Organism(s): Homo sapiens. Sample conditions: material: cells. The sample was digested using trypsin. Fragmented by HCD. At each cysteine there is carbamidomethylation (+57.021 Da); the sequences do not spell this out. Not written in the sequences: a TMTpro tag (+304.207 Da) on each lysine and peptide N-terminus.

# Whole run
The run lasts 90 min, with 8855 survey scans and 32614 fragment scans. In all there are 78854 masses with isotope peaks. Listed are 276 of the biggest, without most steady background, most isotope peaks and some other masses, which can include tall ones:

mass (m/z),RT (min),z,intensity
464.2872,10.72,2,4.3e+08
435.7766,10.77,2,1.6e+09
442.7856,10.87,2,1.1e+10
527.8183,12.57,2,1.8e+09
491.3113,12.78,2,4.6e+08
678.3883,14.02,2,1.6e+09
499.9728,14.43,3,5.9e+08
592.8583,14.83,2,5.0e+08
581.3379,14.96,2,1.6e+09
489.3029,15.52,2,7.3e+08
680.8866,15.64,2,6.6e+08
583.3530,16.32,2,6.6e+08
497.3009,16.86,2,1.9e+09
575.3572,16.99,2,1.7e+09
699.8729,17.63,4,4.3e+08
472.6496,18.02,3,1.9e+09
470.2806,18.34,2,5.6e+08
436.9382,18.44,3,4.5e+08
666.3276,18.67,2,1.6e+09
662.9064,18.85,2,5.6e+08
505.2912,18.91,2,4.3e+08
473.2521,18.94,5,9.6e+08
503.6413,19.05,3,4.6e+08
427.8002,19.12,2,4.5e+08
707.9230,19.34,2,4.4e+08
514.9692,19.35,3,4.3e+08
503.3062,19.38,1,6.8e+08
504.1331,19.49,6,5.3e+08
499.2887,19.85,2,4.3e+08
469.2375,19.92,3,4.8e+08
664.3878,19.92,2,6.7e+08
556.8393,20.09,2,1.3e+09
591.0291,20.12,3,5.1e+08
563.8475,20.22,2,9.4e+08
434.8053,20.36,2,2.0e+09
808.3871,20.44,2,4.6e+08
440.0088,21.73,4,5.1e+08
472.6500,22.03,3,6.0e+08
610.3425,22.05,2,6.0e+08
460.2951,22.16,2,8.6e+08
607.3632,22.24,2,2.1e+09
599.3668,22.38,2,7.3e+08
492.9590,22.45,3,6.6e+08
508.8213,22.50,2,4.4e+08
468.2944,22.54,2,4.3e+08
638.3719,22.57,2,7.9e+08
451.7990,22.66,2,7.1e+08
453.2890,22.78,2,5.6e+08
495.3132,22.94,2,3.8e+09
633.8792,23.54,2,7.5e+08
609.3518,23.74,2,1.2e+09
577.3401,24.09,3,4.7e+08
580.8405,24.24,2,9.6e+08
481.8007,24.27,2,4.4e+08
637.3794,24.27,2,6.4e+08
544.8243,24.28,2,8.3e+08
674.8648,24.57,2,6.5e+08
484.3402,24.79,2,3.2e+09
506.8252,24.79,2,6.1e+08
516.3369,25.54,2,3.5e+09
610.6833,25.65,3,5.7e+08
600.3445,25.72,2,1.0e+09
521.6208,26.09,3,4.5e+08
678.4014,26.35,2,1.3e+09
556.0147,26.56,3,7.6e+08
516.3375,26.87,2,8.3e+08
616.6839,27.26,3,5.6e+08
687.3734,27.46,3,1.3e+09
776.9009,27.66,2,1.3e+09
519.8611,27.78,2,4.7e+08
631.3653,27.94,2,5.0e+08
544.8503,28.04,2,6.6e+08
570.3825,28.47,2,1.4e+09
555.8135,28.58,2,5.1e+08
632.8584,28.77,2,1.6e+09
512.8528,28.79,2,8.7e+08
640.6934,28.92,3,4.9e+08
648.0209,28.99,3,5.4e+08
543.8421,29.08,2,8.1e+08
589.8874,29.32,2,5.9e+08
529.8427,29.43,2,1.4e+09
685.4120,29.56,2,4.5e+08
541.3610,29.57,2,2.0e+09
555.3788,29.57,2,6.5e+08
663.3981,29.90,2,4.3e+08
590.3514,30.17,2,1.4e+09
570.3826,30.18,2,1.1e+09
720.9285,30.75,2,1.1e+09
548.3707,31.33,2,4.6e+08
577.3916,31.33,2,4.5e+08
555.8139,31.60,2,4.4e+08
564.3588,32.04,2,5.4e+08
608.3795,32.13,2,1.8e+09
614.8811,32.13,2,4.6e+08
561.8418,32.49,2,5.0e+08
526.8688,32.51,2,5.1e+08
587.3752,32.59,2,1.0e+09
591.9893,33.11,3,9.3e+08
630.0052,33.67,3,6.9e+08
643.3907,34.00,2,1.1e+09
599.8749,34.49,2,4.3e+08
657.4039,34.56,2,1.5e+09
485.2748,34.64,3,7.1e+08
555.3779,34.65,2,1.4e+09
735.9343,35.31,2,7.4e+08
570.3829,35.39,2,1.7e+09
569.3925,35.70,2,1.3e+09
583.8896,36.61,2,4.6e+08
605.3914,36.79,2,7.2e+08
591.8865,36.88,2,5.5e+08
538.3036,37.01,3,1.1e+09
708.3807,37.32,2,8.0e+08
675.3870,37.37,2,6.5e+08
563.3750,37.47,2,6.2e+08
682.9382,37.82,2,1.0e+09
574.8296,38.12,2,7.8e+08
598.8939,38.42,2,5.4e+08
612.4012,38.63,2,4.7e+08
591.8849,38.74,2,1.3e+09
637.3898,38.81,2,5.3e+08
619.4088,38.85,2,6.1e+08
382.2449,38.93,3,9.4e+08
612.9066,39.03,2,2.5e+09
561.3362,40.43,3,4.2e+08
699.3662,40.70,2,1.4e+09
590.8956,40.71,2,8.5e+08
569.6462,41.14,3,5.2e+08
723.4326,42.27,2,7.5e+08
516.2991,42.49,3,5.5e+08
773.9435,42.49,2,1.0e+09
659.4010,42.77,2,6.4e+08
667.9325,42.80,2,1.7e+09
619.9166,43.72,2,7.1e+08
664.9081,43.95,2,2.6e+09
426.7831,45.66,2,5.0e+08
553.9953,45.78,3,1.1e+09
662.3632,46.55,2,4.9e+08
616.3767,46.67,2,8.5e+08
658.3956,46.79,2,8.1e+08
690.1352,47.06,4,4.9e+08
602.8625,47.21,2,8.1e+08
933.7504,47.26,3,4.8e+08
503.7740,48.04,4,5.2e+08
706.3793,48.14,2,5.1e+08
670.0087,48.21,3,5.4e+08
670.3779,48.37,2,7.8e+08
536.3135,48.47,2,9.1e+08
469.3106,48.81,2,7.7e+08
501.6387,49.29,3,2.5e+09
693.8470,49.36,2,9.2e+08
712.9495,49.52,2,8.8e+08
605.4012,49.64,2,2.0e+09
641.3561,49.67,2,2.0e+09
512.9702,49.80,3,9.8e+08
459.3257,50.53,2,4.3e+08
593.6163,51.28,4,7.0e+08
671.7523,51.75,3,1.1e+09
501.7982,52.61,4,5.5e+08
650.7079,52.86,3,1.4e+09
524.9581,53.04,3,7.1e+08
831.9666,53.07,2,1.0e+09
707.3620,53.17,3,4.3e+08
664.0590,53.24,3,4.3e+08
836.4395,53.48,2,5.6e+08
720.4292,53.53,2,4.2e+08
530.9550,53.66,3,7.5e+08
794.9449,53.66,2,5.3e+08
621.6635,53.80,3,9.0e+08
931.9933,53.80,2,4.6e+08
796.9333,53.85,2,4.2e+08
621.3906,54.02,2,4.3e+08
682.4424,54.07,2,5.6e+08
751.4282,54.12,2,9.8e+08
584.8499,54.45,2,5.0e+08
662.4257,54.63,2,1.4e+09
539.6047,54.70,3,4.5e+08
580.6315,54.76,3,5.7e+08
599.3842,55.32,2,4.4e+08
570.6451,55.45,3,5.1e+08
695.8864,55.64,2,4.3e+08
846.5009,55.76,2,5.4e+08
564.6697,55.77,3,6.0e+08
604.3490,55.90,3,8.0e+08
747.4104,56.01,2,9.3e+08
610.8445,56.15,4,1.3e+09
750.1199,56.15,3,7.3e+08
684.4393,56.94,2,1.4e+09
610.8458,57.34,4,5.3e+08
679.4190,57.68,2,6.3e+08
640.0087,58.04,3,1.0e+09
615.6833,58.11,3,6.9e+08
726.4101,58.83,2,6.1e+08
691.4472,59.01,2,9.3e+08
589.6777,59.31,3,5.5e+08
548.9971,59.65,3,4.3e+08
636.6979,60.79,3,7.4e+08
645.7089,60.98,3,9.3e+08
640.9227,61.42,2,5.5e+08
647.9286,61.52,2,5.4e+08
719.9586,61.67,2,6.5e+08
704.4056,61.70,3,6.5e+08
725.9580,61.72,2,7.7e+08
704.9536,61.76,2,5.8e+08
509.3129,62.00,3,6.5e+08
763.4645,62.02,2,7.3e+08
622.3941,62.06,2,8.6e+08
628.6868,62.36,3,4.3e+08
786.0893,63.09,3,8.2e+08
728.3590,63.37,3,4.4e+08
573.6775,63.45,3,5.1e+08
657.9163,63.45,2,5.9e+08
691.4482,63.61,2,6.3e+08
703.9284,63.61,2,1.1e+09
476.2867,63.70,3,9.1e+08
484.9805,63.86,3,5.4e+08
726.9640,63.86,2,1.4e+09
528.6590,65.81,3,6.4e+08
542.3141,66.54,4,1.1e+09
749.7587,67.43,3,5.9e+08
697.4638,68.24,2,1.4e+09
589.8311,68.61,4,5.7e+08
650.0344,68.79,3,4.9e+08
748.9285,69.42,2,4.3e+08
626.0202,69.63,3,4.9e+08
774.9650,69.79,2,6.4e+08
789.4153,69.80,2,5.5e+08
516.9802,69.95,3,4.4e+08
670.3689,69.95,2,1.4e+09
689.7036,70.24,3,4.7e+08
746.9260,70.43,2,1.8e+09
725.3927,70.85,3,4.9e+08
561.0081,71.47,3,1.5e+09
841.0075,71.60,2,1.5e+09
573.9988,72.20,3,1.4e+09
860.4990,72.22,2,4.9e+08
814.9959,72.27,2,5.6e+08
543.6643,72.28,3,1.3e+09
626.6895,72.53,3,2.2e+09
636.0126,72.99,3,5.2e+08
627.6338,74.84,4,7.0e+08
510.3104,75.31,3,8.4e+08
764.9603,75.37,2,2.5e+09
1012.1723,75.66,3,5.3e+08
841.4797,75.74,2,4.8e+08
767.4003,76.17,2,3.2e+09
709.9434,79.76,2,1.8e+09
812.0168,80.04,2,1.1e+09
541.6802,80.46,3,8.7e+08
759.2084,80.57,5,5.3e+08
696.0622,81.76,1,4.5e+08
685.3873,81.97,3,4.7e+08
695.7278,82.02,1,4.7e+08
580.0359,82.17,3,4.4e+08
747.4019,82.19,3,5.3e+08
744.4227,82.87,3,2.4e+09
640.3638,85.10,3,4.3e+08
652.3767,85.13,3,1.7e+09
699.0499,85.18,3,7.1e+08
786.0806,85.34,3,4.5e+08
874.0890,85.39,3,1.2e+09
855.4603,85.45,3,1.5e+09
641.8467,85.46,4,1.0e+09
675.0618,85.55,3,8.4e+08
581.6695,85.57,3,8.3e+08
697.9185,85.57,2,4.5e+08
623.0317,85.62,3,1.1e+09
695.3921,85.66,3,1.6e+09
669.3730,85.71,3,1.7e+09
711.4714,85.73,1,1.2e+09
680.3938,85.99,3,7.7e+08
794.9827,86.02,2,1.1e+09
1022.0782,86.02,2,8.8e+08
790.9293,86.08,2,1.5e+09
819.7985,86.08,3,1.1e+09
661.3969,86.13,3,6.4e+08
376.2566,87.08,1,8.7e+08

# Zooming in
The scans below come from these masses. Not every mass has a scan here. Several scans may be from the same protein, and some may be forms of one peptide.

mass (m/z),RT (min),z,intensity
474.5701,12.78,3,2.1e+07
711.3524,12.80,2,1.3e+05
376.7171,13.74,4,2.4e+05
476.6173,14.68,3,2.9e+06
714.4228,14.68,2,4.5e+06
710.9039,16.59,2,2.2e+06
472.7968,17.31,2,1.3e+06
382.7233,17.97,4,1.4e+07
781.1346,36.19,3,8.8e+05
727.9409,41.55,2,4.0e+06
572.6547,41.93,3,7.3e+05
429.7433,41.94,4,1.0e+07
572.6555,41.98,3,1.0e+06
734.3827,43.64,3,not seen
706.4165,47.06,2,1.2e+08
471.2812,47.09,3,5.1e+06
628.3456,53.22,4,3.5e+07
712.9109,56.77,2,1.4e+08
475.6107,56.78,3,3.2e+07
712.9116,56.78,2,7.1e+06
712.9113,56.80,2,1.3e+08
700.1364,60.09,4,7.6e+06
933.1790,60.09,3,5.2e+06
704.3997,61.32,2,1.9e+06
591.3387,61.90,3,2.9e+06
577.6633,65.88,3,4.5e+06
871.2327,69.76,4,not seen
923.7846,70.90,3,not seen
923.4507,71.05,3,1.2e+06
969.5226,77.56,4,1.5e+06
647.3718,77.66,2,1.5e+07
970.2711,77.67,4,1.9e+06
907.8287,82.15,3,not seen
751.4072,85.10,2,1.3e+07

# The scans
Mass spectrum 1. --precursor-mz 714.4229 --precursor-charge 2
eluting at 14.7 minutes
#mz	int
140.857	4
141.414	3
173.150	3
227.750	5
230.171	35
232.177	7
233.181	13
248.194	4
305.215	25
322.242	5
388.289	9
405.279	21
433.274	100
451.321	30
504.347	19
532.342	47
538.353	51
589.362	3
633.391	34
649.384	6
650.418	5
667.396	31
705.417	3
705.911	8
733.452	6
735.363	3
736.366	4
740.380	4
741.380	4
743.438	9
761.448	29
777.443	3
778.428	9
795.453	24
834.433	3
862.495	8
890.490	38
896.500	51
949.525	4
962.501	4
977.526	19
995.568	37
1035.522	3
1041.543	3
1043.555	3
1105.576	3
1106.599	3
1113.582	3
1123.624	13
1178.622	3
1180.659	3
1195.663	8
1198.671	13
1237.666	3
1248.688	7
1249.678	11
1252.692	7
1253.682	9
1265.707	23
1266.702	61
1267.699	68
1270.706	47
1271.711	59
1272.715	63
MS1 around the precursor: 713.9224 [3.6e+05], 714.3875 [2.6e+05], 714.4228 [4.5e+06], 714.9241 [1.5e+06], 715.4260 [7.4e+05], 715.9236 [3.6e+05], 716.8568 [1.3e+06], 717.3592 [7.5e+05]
Peak labels: [(305.215, "tag ion"), (405.279, "a1"), (433.274, "b1"), (451.321, "y1"), (504.347, "a2"), (532.342, "b2"), (538.353, "y2"), (633.391, "b3"), (649.384, "y3-H2O"), (667.396, "y3"), (705.417, "prec-H2O 2+"), (705.911, "prec-NH3 2+"), (733.452, "a4"), (743.438, "b4-H2O"), (761.448, "b4"), (777.443, "y4-H2O"), (778.428, "y4-NH3"), (795.453, "y4"), (862.495, "a5"), (890.490, "b5"), (896.500, "y5"), (949.525, "a6"), (977.526, "b6"), (995.568, "y6")]
Matches:
1. QVTQESK (confidence 0.99)

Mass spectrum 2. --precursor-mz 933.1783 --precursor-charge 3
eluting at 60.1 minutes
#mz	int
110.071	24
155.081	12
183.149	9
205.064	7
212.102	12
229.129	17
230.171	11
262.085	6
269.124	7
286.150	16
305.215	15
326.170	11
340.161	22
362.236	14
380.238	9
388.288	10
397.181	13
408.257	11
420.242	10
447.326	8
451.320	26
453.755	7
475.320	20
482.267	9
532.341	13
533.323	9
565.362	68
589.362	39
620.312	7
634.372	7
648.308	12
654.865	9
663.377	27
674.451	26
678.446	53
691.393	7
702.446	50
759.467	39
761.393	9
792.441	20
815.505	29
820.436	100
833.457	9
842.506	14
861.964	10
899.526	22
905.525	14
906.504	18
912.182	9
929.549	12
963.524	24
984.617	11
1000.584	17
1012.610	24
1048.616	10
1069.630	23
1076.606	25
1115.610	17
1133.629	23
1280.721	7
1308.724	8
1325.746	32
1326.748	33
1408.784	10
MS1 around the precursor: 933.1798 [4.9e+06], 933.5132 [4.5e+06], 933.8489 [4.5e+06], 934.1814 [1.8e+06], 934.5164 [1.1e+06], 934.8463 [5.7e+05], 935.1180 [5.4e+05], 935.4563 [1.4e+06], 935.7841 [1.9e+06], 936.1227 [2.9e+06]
Peak labels: [(110.071, "imm(H)"), (155.081, "int GP"), (205.064, "int GM(ox)"), (212.102, "int GPG"), (262.085, "int GM(ox)G"), (269.124, "int GPGG"), (305.215, "tag ion"), (326.170, "int PID"), (340.161, "int PGGQ"), (362.236, "b1"), (408.257, "y4 2+"), (447.326, "a2"), (451.320, "y1"), (475.320, "b2"), (532.341, "b3"), (565.362, "y2"), (589.362, "b4"), (648.308, "int PIDANH"), (654.865, "y9-NH3 2+"), (663.377, "y9 2+"), (674.451, "a5"), (678.446, "y3"), (702.446, "b5"), (759.467, "b6"), (815.505, "y4"), (842.506, "b7-CH4SO"), (899.526, "b8-CH4SO"), (906.504, "b7"), (929.549, "y5"), (963.524, "b8"), (1000.584, "y6"), (1012.610, "b9-CH4SO"), (1048.616, "a9"), (1069.630, "b10-CH4SO"), (1076.606, "b9"), (1115.610, "y7"), (1133.629, "b10"), (1280.721, "b13-CH4SO"), (1308.724, "y9-NH3"), (1325.746, "y9"), (1326.748, "y9 iso1"), (1408.784, "b14-CH4SO")]
Matches:
1. GLGGIGM(ox)GLGPGGQPIDANHLNK (confidence 0.99)

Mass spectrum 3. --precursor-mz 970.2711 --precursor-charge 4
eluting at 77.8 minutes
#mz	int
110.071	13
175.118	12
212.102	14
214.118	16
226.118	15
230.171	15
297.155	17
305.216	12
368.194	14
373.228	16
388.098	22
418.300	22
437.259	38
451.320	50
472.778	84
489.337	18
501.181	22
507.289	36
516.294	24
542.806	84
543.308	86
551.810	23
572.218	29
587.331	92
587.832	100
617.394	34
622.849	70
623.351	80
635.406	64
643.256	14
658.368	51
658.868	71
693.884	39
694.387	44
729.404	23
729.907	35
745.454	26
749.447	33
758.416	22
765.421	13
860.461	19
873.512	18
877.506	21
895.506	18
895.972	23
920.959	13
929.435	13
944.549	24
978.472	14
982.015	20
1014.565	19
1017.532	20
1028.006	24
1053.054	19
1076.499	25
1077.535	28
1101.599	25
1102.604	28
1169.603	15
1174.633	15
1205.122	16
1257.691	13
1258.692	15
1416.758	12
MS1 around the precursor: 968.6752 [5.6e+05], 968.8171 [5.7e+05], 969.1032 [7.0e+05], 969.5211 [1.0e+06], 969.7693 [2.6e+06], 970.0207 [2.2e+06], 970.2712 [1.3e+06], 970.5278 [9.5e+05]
Peak labels: [(110.071, "imm(H)"), (214.118, "int AAA"), (305.216, "tag ion"), (418.300, "b1"), (451.320, "y1"), (489.337, "b2"), (617.394, "b3"), (635.406, "y3"), (745.454, "b4"), (749.447, "y4"), (873.512, "b5"), (877.506, "y5"), (944.549, "b6"), (1014.565, "y6"), (1101.599, "y7"), (1102.604, "y7 iso1"), (1257.691, "y9"), (1258.692, "y9 iso1")]
Matches:
1. LAQQQASAAAAAAAATAAATAATTTSAGVSHQNPSK isolated at M+3 (confidence 0.90)

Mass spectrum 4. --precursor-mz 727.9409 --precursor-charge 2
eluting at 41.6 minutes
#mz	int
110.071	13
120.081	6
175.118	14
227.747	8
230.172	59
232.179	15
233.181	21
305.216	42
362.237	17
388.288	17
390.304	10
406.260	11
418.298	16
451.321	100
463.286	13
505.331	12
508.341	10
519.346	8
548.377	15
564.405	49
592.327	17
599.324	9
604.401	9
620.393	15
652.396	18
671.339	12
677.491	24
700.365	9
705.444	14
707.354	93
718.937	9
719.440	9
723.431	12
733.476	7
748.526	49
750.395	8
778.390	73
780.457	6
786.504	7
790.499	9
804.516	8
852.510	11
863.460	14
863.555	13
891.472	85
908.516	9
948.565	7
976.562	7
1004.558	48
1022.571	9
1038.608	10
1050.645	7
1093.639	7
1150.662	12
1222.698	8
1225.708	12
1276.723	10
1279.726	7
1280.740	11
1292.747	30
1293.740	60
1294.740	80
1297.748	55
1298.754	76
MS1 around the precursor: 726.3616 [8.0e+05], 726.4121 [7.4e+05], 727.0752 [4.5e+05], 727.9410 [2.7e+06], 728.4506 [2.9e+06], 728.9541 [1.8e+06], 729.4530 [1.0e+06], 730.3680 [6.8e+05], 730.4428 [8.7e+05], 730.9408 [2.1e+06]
Peak labels: [(305.216, "tag ion"), (362.237, "b1"), (451.321, "y1"), (463.286, "b2"), (564.405, "y2"), (592.327, "b3"), (677.491, "y3"), (707.354, "b4"), (718.937, "prec-H2O 2+"), (719.440, "prec-H2O 2+ iso1"), (748.526, "y4"), (750.395, "a5"), (778.390, "b5"), (863.555, "y5"), (891.472, "b6"), (976.562, "a7"), (1004.558, "b7"), (1093.639, "y7")]
Matches:
1. GTEDALLK (confidence 0.99)

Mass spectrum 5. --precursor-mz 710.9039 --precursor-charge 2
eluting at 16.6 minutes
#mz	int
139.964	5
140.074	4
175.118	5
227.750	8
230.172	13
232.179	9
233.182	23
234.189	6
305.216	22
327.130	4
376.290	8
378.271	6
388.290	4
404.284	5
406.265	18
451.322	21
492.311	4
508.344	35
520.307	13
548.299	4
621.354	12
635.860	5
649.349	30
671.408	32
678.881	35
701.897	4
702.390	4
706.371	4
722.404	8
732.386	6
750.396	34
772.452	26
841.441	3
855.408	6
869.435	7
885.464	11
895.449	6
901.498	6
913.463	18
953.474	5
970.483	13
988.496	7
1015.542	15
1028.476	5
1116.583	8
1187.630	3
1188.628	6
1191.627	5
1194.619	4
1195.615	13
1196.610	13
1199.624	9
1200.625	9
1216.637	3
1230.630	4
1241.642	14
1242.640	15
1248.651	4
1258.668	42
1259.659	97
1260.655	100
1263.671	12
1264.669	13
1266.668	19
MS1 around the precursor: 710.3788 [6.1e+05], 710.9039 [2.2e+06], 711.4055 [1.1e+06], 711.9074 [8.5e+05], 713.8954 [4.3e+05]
Peak labels: [(305.216, "tag ion"), (378.271, "a1"), (406.265, "b1"), (451.322, "y1"), (492.311, "a2"), (508.344, "y2"), (520.307, "b2"), (621.354, "a3"), (649.349, "b3"), (671.408, "y3"), (701.897, "prec-H2O 2+"), (702.390, "prec-NH3 2+"), (722.404, "a4"), (732.386, "b4-H2O"), (750.396, "b4"), (772.452, "y4"), (885.464, "a5"), (895.449, "b5-H2O"), (901.498, "y5"), (913.463, "b5"), (970.483, "b6"), (1015.542, "y6")]
Matches:
1. TNETYGK (confidence 0.90)

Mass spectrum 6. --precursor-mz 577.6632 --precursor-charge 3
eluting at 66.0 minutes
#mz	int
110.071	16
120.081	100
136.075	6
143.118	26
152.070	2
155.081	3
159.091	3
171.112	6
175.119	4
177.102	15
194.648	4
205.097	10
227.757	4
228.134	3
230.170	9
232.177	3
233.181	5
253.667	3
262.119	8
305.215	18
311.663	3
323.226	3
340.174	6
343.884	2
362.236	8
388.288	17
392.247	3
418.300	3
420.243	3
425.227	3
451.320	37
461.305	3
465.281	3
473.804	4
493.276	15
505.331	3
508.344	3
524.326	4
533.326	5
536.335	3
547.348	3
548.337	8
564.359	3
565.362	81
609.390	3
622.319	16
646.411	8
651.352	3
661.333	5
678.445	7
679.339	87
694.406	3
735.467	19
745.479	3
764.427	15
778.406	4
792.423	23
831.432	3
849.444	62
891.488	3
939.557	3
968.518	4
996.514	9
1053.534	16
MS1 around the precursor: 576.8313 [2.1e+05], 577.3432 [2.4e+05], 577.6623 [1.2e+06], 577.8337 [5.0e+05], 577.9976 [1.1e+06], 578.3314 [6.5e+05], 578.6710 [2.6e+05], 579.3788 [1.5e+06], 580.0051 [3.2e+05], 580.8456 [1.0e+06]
Peak labels: [(120.081, "imm(F)"), (143.118, "int GI-CO"), (171.112, "int GI"), (177.102, "int GF-CO"), (205.097, "int GF"), (228.134, "int IN"), (262.119, "int GFG"), (305.215, "tag ion"), (362.236, "b1"), (451.320, "y1"), (465.281, "a2"), (493.276, "b2"), (547.348, "y2-H2O"), (548.337, "y2-NH3"), (565.362, "y2"), (622.319, "b3"), (661.333, "b4-H2O"), (678.445, "y3"), (679.339, "b4"), (735.467, "y4"), (764.427, "a5"), (792.423, "b5"), (831.432, "b6-H2O"), (849.444, "b6"), (939.557, "y6"), (968.518, "a7"), (996.514, "b7"), (1053.534, "b8")]
Matches:
1. GMEGIGFGINK (confidence 0.99)

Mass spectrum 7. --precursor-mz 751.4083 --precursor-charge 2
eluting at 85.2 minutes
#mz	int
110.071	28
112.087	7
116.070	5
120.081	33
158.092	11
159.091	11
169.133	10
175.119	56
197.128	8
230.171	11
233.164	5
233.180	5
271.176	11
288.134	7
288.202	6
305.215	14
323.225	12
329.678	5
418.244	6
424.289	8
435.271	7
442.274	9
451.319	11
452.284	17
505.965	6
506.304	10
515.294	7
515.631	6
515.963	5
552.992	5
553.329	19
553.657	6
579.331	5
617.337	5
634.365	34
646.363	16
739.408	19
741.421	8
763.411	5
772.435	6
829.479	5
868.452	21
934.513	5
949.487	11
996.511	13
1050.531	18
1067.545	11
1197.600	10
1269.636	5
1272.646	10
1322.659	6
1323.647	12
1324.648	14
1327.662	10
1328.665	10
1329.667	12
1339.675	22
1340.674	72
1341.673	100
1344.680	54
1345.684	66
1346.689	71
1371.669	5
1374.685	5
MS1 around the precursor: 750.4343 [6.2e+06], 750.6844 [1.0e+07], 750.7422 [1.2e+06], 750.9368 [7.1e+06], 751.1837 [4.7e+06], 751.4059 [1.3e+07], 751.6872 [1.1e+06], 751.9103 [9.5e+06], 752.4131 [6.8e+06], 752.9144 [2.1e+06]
Peak labels: [(112.087, "imm(R-NH3)"), (120.081, "imm(F)"), (158.092, "y1-NH3"), (159.091, "imm(W)"), (175.119, "y1"), (271.176, "y2-NH3"), (288.202, "y2"), (305.215, "tag ion"), (418.244, "y3-NH3"), (424.289, "a1"), (435.271, "y3"), (452.284, "b1"), (506.304, "y4"), (553.329, "b2"), (617.337, "y5-NH3"), (634.365, "y5"), (739.408, "b3"), (763.411, "y6"), (868.452, "b4"), (949.487, "y7"), (996.511, "b5"), (1050.531, "y8"), (1067.545, "b6")]
Matches:
1. FTWEQAFLR (confidence 0.99)

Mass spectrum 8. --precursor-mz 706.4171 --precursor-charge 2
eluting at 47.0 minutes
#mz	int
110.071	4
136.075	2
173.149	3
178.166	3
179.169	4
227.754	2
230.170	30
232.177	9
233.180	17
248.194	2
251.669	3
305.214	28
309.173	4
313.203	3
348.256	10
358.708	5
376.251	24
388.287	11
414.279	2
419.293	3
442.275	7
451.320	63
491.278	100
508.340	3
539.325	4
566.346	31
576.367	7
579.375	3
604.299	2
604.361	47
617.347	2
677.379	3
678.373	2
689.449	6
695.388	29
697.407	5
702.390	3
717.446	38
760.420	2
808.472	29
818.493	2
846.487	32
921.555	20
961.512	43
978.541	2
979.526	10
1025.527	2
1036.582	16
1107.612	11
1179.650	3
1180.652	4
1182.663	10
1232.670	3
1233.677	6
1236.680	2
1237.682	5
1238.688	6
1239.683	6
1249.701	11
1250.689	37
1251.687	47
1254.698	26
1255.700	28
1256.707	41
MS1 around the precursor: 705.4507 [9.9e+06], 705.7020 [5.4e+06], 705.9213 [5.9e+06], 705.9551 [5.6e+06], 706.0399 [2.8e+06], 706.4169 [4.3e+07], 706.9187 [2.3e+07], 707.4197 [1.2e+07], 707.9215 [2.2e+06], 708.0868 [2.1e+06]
Peak labels: [(305.214, "tag ion"), (348.256, "a1"), (376.251, "b1"), (451.320, "y1"), (491.278, "b2"), (566.346, "y2"), (576.367, "a3"), (604.361, "b3"), (677.379, "y3-H2O"), (689.449, "a4"), (695.388, "y3"), (697.407, "prec-H2O 2+"), (717.446, "b4"), (808.472, "y4"), (818.493, "a5"), (846.487, "b5"), (921.555, "y5"), (961.512, "b6"), (1036.582, "y6")]
Matches:
1. ADILEDK (confidence 0.99)

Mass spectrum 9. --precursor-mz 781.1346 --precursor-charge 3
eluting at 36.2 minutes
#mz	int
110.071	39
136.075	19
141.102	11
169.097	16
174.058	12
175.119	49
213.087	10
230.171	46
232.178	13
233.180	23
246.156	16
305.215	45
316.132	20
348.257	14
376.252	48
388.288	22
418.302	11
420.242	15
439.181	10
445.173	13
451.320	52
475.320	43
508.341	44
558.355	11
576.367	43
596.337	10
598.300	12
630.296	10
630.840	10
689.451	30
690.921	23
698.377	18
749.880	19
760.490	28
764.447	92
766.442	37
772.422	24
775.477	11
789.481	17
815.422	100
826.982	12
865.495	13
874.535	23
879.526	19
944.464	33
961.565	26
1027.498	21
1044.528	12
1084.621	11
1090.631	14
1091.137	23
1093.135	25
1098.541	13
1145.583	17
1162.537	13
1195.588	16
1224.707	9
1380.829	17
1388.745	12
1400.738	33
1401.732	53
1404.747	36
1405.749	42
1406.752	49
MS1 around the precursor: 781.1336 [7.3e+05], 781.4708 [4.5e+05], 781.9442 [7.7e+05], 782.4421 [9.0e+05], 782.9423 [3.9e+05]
Peak labels: [(305.215, "tag ion"), (348.257, "a1"), (376.252, "b1"), (451.320, "y1"), (475.320, "b2"), (558.355, "b3-H2O"), (576.367, "b3"), (689.451, "b4"), (690.921, "y7 2+"), (760.490, "b5"), (764.447, "y4"), (789.481, "b10 2+"), (826.982, "y10 2+"), (874.535, "b6"), (961.565, "b7"), (1380.829, "y7")]
Matches:
1. AVTIANSPSKPSEK (confidence 0.99)

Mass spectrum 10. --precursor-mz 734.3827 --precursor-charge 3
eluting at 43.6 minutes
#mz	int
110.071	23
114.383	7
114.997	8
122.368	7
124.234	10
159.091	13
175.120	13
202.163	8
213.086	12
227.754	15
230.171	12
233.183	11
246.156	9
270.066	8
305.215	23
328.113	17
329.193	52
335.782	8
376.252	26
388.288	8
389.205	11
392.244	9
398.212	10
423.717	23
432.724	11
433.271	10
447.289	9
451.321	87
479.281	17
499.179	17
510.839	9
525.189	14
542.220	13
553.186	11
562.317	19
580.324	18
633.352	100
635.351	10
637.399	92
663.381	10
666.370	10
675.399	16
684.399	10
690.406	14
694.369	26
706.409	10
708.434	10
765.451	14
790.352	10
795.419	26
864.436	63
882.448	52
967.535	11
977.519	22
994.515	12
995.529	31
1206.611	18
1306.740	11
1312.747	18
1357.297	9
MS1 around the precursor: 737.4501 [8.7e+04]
Peak labels: [(159.091, "imm(W)"), (213.086, "int PD"), (305.215, "tag ion"), (328.113, "int PDD"), (392.244, "b1"), (451.321, "y1"), (479.281, "b2"), (499.179, "int PDDNG"), (562.317, "b3-H2O"), (580.324, "b3"), (637.399, "y2"), (666.370, "a4"), (694.369, "b4"), (708.434, "y3"), (765.451, "y4"), (795.419, "b5"), (864.436, "b6-H2O"), (882.448, "b6"), (967.535, "a7"), (977.519, "b7-H2O"), (994.515, "y6"), (995.529, "b7"), (1206.611, "y8")]
Matches:
1. SSTNTSLPDDNGAWK (confidence 0.99)

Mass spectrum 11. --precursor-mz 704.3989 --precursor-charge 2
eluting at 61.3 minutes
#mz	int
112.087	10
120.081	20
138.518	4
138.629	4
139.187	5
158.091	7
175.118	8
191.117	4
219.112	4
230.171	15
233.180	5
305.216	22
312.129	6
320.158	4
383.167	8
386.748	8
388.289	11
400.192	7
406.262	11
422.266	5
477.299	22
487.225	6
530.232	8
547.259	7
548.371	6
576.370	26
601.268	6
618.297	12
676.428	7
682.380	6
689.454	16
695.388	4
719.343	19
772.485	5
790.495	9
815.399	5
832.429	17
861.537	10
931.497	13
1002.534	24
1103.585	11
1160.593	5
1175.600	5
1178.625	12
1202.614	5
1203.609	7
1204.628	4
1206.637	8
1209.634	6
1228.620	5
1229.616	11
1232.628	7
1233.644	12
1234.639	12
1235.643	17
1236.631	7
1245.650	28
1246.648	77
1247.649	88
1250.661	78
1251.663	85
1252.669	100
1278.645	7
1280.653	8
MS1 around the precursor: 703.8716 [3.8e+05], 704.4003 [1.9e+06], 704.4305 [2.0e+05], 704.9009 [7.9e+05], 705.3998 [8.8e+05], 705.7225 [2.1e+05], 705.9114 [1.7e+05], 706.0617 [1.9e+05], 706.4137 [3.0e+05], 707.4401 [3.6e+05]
Peak labels: [(112.087, "imm(R-NH3)"), (120.081, "imm(F)"), (158.091, "y1-NH3"), (175.118, "y1"), (305.216, "tag ion"), (312.129, "y3-NH3"), (320.158, "int TAF"), (383.167, "y4-NH3"), (400.192, "y4"), (406.262, "b1"), (477.299, "b2"), (530.232, "y5-NH3"), (547.259, "y5"), (548.371, "a3"), (576.370, "b3"), (601.268, "y6-NH3"), (618.297, "y6"), (689.454, "b4"), (695.388, "prec-H2O 2+"), (719.343, "y7"), (772.485, "b5-H2O"), (790.495, "b5"), (815.399, "y8-NH3"), (832.429, "y8"), (861.537, "b6"), (931.497, "y9"), (1002.534, "y10")]
Matches:
1. TAVLTAFAN(-nh3)GR (confidence 0.75)
2. another sequence or form (confidence 0.25)

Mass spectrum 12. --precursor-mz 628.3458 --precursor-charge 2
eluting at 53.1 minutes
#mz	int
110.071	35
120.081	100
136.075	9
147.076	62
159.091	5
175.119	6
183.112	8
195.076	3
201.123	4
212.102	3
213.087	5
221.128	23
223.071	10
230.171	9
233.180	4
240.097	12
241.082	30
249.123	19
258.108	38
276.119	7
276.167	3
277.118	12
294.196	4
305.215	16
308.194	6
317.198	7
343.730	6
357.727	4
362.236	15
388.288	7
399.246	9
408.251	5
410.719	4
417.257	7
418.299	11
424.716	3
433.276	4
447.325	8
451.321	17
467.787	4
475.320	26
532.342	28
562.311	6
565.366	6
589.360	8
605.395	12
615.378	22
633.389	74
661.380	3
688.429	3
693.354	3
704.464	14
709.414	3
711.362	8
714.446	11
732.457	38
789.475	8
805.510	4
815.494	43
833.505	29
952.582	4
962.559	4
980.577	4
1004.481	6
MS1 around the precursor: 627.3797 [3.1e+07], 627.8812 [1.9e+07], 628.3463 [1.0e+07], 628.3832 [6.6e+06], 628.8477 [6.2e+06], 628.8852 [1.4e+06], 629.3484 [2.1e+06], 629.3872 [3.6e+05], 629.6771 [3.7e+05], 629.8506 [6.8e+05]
Peak labels: [(120.081, "imm(F)"), (147.076, "y1"), (183.112, "int TV-H2O"), (201.123, "int TV"), (221.128, "int TF-CO"), (249.123, "int TF"), (258.108, "y2-H2O"), (276.119, "y2"), (277.118, "int FE"), (305.215, "tag ion"), (362.236, "b1"), (447.325, "a2"), (475.320, "b2"), (532.342, "b3"), (605.395, "a4"), (615.378, "b4-H2O"), (633.389, "b4"), (704.464, "a5"), (714.446, "b5-H2O"), (732.457, "b5"), (805.510, "a6"), (815.494, "b6-H2O"), (833.505, "b6"), (952.582, "a7"), (962.559, "b7-H2O"), (980.577, "b7")]
Matches:
1. GIGTVTFEQ (confidence 0.99)

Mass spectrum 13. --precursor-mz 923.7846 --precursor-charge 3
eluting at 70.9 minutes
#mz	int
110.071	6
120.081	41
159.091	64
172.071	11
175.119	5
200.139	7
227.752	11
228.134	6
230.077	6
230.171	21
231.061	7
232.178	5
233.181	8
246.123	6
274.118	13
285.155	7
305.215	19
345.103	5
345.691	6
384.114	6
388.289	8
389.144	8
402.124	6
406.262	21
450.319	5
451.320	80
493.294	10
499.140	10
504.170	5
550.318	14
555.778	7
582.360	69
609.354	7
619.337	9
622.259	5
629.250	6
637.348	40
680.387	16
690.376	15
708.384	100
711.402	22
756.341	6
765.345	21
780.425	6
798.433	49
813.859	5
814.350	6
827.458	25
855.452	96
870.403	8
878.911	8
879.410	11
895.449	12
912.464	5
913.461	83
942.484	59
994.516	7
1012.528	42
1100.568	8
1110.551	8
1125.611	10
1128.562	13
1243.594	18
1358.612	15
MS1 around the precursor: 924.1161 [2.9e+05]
Peak labels: [(120.081, "imm(F)"), (159.091, "imm(W)"), (172.071, "int NG"), (200.139, "int NL-CO"), (228.134, "int NL"), (230.077, "int DN"), (231.061, "int DD"), (246.123, "int SW-CO"), (274.118, "int SW"), (285.155, "int GNL"), (305.215, "tag ion"), (345.103, "int DDN"), (389.144, "int SWD"), (402.124, "int DDNG"), (406.262, "b1"), (451.320, "y1"), (493.294, "b2"), (504.170, "int SWDD"), (550.318, "b3"), (582.360, "y2"), (609.354, "a4"), (619.337, "b4-H2O"), (637.348, "b4"), (680.387, "a5"), (690.376, "b5-H2O"), (708.384, "b5"), (711.402, "y3"), (780.425, "y4-H2O"), (798.433, "y4"), (827.458, "a6"), (855.452, "b6"), (895.449, "y5-H2O"), (913.461, "y5"), (942.484, "b7"), (994.516, "y6-H2O"), (1012.528, "y6"), (1100.568, "a8"), (1110.551, "b8-H2O"), (1125.611, "y7"), (1128.562, "b8"), (1243.594, "b9"), (1358.612, "b10")]
Matches:
1. TSGSAFSWDDNGNLVDSEMK isolated at M+1 (confidence 0.99)

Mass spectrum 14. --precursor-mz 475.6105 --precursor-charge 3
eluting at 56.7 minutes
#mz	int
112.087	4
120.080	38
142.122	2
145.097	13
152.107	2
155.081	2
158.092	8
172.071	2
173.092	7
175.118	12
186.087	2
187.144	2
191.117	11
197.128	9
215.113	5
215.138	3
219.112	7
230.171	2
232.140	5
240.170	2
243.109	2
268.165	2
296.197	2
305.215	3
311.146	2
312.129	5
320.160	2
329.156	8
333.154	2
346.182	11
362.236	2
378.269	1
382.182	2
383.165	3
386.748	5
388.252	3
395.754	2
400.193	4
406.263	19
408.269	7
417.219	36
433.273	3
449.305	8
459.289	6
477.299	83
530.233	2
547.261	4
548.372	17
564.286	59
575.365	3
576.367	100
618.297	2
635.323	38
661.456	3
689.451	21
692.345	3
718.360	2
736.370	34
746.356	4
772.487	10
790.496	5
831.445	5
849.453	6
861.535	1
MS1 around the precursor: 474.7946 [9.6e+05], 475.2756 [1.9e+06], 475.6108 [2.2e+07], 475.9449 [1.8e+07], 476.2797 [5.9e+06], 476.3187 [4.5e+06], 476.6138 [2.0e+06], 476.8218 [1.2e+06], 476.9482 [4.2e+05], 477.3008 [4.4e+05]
Peak labels: [(112.087, "imm(R-NH3)"), (120.080, "imm(F)"), (145.097, "int TA-CO"), (155.081, "int TA-H2O"), (158.092, "y1-NH3"), (172.071, "int NG"), (173.092, "int TA"), (175.118, "y1"), (186.087, "int AN"), (187.144, "int LT-CO"), (191.117, "int AF-CO"), (197.128, "int LT-H2O"), (215.113, "y2-NH3"), (215.138, "int LT"), (219.112, "int AF"), (232.140, "y2"), (243.109, "int ANG"), (305.215, "tag ion"), (320.160, "int TAF"), (329.156, "y3-NH3"), (333.154, "int FAN"), (346.182, "y3"), (378.269, "a1"), (400.193, "y4-NH3"), (406.263, "b1"), (417.219, "y4"), (449.305, "a2"), (459.289, "b2-H2O"), (477.299, "b2"), (547.261, "y5-NH3"), (548.372, "a3"), (564.286, "y5"), (576.367, "b3"), (618.297, "y6-NH3"), (635.323, "y6"), (661.456, "a4"), (689.451, "b4"), (718.360, "y7-H2O"), (736.370, "y7"), (772.487, "b5-H2O"), (790.496, "b5"), (831.445, "y8-H2O"), (849.453, "y8"), (861.535, "b6")]
Matches:
1. TAVLTAFANGR (confidence 0.99)

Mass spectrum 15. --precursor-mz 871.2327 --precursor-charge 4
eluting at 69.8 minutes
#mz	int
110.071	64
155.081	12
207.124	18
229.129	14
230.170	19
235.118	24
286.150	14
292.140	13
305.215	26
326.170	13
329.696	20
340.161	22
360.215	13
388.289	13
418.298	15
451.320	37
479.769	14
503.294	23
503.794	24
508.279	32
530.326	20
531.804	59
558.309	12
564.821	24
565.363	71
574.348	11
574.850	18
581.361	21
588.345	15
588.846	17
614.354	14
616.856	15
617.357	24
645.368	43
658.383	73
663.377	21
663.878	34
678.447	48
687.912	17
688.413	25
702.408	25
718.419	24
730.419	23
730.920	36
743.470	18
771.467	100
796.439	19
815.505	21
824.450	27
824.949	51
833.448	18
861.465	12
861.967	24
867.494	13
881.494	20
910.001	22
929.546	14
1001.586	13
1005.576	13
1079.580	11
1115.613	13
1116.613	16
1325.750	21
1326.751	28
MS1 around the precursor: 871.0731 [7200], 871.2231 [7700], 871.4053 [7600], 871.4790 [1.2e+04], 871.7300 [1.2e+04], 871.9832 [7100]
Compared with scan 2, this peptide measures about 684.39 Da heavier. Shared peaks include scan 2's y1, y2, y3, y4, y5, y7, y9 and y9 2+.
Peak labels: [(110.071, "imm(H)"), (155.081, "int GP"), (207.124, "int PH-CO"), (235.118, "int PH"), (292.140, "int PHG"), (305.215, "tag ion"), (326.170, "int PID"), (340.161, "int PGGQ"), (451.320, "y1"), (503.294, "b6 2+"), (503.794, "b6 2+ iso1"), (530.326, "b2"), (531.804, "b7 2+"), (558.309, "y7 2+"), (565.363, "y2"), (588.345, "b8 2+"), (588.846, "b8 2+ iso1"), (616.856, "b9 2+"), (645.368, "b10 2+"), (658.383, "b3"), (663.377, "y9 2+"), (663.878, "y9 2+ iso1"), (678.447, "y3"), (730.419, "b12 2+"), (730.920, "b12 2+ iso1"), (743.470, "a4"), (771.467, "b4"), (815.505, "y4"), (824.450, "b14 2+"), (824.949, "b14 2+ iso1"), (861.465, "y14 2+"), (861.967, "y14 2+ iso1"), (929.546, "y5"), (1005.576, "b6"), (1115.613, "y7"), (1116.613, "y7 iso1"), (1325.750, "y9"), (1326.751, "y9 iso1")]
Matches:
1. PQQLPHGLGGIGMGLGPGGQPIDANHLNK (confidence 0.99)

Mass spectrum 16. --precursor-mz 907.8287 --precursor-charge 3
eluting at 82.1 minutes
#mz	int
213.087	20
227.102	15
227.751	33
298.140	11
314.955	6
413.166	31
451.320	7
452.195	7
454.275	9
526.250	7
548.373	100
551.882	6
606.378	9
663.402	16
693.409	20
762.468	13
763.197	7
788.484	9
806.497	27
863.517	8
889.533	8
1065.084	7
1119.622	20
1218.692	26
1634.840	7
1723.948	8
Peak labels: [(213.087, "int PD"), (227.102, "int PE"), (298.140, "int PEA"), (413.166, "int PEAD"), (451.320, "y1"), (526.250, "int PEADL"), (548.373, "y2"), (606.378, "b3"), (663.402, "y3"), (693.409, "b4"), (762.468, "y4"), (788.484, "b5-H2O"), (806.497, "b5"), (889.533, "b6-H2O"), (1119.622, "b8"), (1218.692, "b9")]
Matches:
1. TSLSLTPDVPEADLSEVDPK (confidence 0.90)

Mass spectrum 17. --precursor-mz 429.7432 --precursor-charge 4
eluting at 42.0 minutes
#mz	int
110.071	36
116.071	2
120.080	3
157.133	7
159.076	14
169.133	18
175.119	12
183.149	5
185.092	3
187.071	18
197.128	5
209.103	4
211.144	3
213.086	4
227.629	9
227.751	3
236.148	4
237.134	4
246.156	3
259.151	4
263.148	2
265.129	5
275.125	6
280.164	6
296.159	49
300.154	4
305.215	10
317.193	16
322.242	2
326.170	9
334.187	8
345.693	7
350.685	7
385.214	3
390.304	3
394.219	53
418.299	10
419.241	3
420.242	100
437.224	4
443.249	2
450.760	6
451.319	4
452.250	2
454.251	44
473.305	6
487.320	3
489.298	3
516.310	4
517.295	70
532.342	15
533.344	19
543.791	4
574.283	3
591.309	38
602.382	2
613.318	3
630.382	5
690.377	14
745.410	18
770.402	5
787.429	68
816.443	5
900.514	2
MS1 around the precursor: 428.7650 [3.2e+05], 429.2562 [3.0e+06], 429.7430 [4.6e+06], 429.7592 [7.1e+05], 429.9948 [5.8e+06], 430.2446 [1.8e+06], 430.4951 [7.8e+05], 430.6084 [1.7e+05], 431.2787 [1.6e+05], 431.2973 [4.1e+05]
Peak labels: [(110.071, "imm(H)"), (159.076, "int DA-CO"), (169.133, "int PV-CO"), (175.119, "y1"), (183.149, "int PL-CO"), (187.071, "int DA"), (197.128, "int PV"), (209.103, "int HA"), (211.144, "int PL"), (227.629, "y4 2+"), (237.134, "int VH"), (246.156, "y2"), (263.148, "y7 3+"), (275.125, "int HH"), (296.159, "y5 2+"), (300.154, "int LDA"), (305.215, "tag ion"), (317.193, "y3"), (326.170, "int PLD"), (334.187, "int PVH"), (345.693, "y6 2+"), (394.219, "y7 2+"), (420.242, "b1"), (437.224, "y4-NH3"), (450.760, "y8 2+"), (454.251, "y4"), (489.298, "a2"), (517.295, "b2"), (543.791, "y10 2+"), (574.283, "y5-NH3"), (591.309, "y5"), (602.382, "a3"), (613.318, "int PVHHAA"), (630.382, "b3"), (690.377, "y6"), (745.410, "b4"), (770.402, "y7-NH3"), (787.429, "y7"), (816.443, "b5"), (900.514, "y8")]
Matches:
1. DPLDALPVHHAAR (confidence 0.99)

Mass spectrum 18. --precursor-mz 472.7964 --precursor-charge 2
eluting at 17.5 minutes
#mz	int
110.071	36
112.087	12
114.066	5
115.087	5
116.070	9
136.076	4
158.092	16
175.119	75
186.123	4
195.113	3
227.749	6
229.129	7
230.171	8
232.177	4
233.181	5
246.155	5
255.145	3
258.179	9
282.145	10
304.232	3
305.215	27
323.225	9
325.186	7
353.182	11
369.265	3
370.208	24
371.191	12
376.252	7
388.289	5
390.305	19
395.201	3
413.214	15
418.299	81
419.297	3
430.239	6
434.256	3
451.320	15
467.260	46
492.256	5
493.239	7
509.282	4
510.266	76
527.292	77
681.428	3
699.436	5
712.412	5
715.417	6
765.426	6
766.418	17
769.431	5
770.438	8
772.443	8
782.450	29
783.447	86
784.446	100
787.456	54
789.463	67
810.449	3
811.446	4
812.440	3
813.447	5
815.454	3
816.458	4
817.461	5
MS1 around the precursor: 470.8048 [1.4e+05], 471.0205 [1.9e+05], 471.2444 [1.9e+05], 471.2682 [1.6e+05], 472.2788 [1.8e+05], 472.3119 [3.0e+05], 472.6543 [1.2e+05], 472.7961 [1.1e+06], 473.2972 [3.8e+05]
Peak labels: none
Matches: unassigned

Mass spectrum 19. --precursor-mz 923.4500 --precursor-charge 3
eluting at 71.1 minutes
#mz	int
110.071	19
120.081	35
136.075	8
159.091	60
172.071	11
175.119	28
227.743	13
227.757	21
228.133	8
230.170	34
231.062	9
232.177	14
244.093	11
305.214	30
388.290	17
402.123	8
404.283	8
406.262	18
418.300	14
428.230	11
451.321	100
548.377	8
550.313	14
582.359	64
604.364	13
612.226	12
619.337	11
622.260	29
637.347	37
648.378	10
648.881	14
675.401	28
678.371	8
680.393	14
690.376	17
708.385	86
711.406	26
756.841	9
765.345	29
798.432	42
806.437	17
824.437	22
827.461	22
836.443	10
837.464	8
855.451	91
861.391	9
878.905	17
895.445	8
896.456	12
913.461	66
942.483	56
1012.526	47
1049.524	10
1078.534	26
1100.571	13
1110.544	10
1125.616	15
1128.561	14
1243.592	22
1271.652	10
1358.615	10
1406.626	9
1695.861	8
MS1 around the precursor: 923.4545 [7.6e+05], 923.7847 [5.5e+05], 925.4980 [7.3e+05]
Peak labels: [(120.081, "imm(F)"), (159.091, "imm(W)"), (172.071, "int NG"), (228.133, "int NL"), (231.062, "int DD"), (305.214, "tag ion"), (402.123, "int DDNG"), (406.262, "b1"), (451.321, "y1"), (550.313, "b3"), (582.359, "y2"), (619.337, "b4-H2O"), (637.347, "b4"), (680.393, "a5"), (690.376, "b5-H2O"), (708.385, "b5"), (711.406, "y3"), (798.432, "y4"), (827.461, "a6"), (855.451, "b6"), (895.445, "y5-H2O"), (913.461, "y5"), (942.483, "b7"), (1012.526, "y6"), (1100.571, "a8"), (1110.544, "b8-H2O"), (1125.616, "y7"), (1128.561, "b8"), (1243.592, "b9"), (1358.615, "b10")]
Matches:
1. TSGSAFSWDDNGNLVDSEMK (confidence 0.99)

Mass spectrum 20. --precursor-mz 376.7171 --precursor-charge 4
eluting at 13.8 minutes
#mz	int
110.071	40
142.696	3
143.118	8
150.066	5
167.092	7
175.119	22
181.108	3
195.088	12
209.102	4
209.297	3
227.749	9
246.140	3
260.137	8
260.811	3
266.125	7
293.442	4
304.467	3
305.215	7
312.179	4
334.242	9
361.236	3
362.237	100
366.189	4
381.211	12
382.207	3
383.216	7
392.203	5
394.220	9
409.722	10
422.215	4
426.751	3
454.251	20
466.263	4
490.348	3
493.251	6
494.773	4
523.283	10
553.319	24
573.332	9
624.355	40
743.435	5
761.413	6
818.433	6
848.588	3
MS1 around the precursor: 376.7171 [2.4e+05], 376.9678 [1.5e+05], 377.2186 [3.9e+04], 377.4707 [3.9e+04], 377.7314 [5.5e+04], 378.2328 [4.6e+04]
Peak labels: [(110.071, "imm(H)"), (167.092, "int GH-CO"), (175.119, "y1"), (181.108, "int HA-CO"), (195.088, "int GH"), (209.102, "int HA"), (266.125, "int GHA"), (305.215, "tag ion"), (312.179, "y2"), (334.242, "a1"), (362.237, "b1"), (366.189, "y3-NH3"), (381.211, "y7 2+"), (382.207, "int PGGLG"), (383.216, "y3"), (409.722, "y8 2+"), (454.251, "y4"), (466.263, "y9 2+"), (494.773, "y10 2+"), (523.283, "y11 2+"), (553.319, "y5"), (573.332, "b4"), (624.355, "y6"), (743.435, "b6"), (761.413, "y7"), (818.433, "y8")]
Matches:
1. GPGGLGHAVAAHR (confidence 0.99)

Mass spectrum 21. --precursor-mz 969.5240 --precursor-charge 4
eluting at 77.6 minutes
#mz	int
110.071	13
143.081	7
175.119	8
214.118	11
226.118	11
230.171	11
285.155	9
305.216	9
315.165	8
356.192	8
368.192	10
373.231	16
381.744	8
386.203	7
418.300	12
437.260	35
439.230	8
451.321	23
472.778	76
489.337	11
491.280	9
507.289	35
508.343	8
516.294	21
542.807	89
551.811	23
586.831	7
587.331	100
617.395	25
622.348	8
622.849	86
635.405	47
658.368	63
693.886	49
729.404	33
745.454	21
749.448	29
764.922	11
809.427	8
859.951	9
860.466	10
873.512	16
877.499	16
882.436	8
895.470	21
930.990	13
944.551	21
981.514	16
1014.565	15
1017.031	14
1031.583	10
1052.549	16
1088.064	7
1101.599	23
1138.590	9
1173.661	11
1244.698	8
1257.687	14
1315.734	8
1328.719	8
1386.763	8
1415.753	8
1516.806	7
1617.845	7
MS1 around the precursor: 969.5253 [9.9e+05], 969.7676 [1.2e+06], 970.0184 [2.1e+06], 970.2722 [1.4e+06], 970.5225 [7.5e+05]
Peak labels: [(110.071, "imm(H)"), (214.118, "int AAA"), (285.155, "int AAAA"), (305.216, "tag ion"), (315.165, "int AAAT"), (418.300, "b1"), (451.321, "y1"), (489.337, "b2"), (617.395, "b3"), (635.405, "y3"), (745.454, "b4"), (749.448, "y4"), (809.427, "y13 2+"), (859.951, "y14 2+"), (873.512, "b5"), (877.499, "y5"), (895.470, "y15 2+"), (930.990, "y16 2+"), (944.551, "b6"), (981.514, "y17 2+"), (1014.565, "y6"), (1017.031, "y18 2+"), (1031.583, "b7"), (1052.549, "y19 2+"), (1088.064, "y20 2+"), (1101.599, "y7"), (1138.590, "y21 2+"), (1173.661, "b9"), (1244.698, "b10"), (1257.687, "y9"), (1315.734, "b11"), (1328.719, "y10"), (1386.763, "b12"), (1415.753, "y11"), (1516.806, "y12"), (1617.845, "y13")]
Matches:
1. LAQQQASAAAAAAAATAAATAATTTSAGVSHQNPSK (confidence 0.90)

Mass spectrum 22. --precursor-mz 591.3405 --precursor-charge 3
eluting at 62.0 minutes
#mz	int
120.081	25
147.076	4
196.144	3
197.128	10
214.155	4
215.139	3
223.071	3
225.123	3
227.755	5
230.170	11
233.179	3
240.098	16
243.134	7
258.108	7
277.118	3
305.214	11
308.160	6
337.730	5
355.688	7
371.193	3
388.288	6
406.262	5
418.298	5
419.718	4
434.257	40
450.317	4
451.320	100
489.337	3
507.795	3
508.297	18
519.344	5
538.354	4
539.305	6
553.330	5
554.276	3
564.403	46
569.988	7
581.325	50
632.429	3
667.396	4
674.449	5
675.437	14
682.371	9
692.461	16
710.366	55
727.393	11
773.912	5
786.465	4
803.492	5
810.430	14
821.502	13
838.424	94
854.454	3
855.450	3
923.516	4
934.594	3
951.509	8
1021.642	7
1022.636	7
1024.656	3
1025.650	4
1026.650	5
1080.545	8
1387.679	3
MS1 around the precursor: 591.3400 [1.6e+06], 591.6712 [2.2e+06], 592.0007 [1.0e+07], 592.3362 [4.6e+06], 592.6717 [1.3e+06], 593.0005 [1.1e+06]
Peak labels: [(120.081, "imm(F)"), (215.139, "int IE-CO"), (225.123, "int IE-H2O"), (240.098, "int EQ-H2O"), (243.134, "int IE"), (258.108, "int EQ"), (277.118, "int FE"), (305.214, "tag ion"), (371.193, "int EQI"), (406.262, "a1"), (434.257, "b1"), (451.320, "y1"), (553.330, "a2"), (564.403, "y2"), (581.325, "b2"), (674.449, "y3-H2O"), (675.437, "y3-NH3"), (682.371, "a3"), (692.461, "y3"), (710.366, "b3"), (803.492, "y4-H2O"), (810.430, "a4"), (821.502, "y4"), (838.424, "b4"), (923.516, "a5"), (934.594, "y5"), (951.509, "b5"), (1080.545, "b6")]
Matches:
1. EFEQIEQLK (confidence 0.99)

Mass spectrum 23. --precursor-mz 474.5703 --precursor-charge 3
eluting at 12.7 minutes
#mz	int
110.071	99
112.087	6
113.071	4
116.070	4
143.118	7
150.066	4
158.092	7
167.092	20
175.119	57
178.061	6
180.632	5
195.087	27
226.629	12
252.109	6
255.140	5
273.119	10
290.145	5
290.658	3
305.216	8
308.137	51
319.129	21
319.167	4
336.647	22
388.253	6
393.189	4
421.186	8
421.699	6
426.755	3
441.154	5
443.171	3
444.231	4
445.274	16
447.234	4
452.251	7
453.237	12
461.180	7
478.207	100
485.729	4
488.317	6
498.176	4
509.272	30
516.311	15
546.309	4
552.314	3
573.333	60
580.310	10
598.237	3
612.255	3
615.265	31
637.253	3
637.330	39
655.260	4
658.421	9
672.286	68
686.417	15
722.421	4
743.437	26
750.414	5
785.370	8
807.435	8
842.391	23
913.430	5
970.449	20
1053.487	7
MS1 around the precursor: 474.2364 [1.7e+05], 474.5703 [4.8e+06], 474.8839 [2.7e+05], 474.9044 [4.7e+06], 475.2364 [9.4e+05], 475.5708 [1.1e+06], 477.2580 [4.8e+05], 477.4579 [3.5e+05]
Peak labels: [(110.071, "imm(H)"), (112.087, "imm(R-NH3)"), (158.092, "y1-NH3"), (167.092, "int GH-CO"), (175.119, "y1"), (195.087, "int GH"), (252.109, "int GHG"), (273.119, "y2-NH3"), (290.145, "y2"), (305.216, "tag ion"), (308.137, "y5 2+"), (336.647, "y6 2+"), (393.189, "y7 2+"), (421.186, "y3"), (421.699, "y8 2+"), (441.154, "int HGMD"), (445.274, "b2-CH4SO"), (452.251, "b1"), (453.237, "prec-CH4SO 3+"), (461.180, "y4-NH3"), (478.207, "y4"), (485.729, "y10 2+"), (509.272, "b2"), (516.311, "b3-CH4SO"), (552.314, "a3"), (573.333, "b4-CH4SO"), (580.310, "b3"), (598.237, "y5-NH3"), (615.265, "y5"), (637.330, "b4"), (655.260, "y6-NH3"), (672.286, "y6"), (686.417, "b5-CH4SO"), (722.421, "a5"), (743.437, "b6-CH4SO"), (750.414, "b5"), (785.370, "y7"), (807.435, "b6"), (842.391, "y8"), (913.430, "y9"), (970.449, "y10")]
Matches:
1. M(ox)GAGLGHGMDR (confidence 0.99)

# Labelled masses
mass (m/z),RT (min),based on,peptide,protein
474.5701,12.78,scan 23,M(ox)GAGLGHGMDR,HNRNPM
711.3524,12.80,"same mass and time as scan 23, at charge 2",M(ox)GAGLGHGMDR,HNRNPM
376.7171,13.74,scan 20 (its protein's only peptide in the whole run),GPGGLGHAVAAHR,HES6 (rests on one peptide)
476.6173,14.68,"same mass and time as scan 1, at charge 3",QVTQESK,NKTR
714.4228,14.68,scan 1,QVTQESK,NKTR
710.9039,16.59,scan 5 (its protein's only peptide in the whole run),TNETYGK,CSTA (rests on one peptide)
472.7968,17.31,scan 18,unlabelled,-
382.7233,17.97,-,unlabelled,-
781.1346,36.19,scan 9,AVTIANSPSKPSEK,SRFBP1
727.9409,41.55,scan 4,GTEDALLK,SRFBP1
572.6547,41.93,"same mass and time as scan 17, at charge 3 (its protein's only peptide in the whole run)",DPLDALPVHHAAR,ESPN (rests on one peptide)
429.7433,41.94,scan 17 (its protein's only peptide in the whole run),DPLDALPVHHAAR,ESPN (rests on one peptide)
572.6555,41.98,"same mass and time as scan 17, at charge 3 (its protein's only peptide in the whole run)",DPLDALPVHHAAR,ESPN (rests on one peptide)
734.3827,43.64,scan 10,SSTNTSLPDDNGAWK,NKTR
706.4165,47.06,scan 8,ADILEDK,HNRNPM
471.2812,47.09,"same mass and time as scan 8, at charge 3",ADILEDK,HNRNPM
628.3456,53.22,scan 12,GIGTVTFEQ,HNRNPM
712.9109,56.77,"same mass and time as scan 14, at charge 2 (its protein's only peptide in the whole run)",TAVLTAFANGR,ACTL6A (or a close relative) (rests on one peptide)
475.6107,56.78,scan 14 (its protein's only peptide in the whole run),TAVLTAFANGR,ACTL6A (or a close relative) (rests on one peptide)
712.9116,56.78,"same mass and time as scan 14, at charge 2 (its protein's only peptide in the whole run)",TAVLTAFANGR,ACTL6A (or a close relative) (rests on one peptide)
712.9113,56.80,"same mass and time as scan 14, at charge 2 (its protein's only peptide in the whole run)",TAVLTAFANGR,ACTL6A (or a close relative) (rests on one peptide)
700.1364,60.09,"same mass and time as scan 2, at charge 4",GLGGIGM(ox)GLGPGGQPIDANHLNK,HNRNPM
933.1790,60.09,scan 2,GLGGIGM(ox)GLGPGGQPIDANHLNK,HNRNPM
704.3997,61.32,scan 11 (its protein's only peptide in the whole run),TAVLTAFAN(-nh3)GR (uncertain),"ACTL6A (or a close relative), if the peptide is right (rests on one peptide)"
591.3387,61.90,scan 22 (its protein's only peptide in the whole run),EFEQIEQLK,EMB (rests on one peptide)
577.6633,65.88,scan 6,GMEGIGFGINK,HNRNPM
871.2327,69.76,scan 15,PQQLPHGLGGIGMGLGPGGQPIDANHLNK,HNRNPM
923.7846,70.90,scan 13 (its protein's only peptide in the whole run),TSGSAFSWDDNGNLVDSEMK isolated at M+1,CDC25C (rests on one peptide)
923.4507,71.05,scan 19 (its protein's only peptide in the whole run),TSGSAFSWDDNGNLVDSEMK,CDC25C (rests on one peptide)
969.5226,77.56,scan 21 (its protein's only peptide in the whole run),LAQQQASAAAAAAAATAAATAATTTSAGVSHQNPSK,TBL1X (rests on one peptide)
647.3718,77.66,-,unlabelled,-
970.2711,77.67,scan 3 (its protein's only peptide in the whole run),LAQQQASAAAAAAAATAAATAATTTSAGVSHQNPSK isolated at M+3,TBL1X (rests on one peptide)
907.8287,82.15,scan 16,TSLSLTPDVPEADLSEVDPK,SMARCAL1
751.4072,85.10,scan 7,FTWEQAFLR,SMARCAL1

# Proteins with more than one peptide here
- Scans 1 and 10: 2 peptides of NK-tumor recognition protein (NKTR, P30414). These scans cover residues 935-949 and 1034-1040 of its 1462 residues.
- Scans 2, 6, 8, 12, 15 and 23: 6 peptides of Heterogeneous nuclear ribonucleoprotein M (HNRNPM, P52272). These scans cover residues 233-239, 245-253, 294-322, 335-345 and 419-429 of its 730 residues.
- Scans 4 and 9: 2 peptides of Serum response factor-binding protein 1 (SRFBP1, Q8NEF9). These scans cover residues 43-50 and 197-210 of its 429 residues.
- Scans 7 and 16: 2 peptides of SWI/SNF-related matrix-associated actin-dependent regulator of chromatin subfamily A-like protein 1 (SMARCAL1, Q9NZC9). These scans cover residues 412-431 and 491-499 of its 954 residues.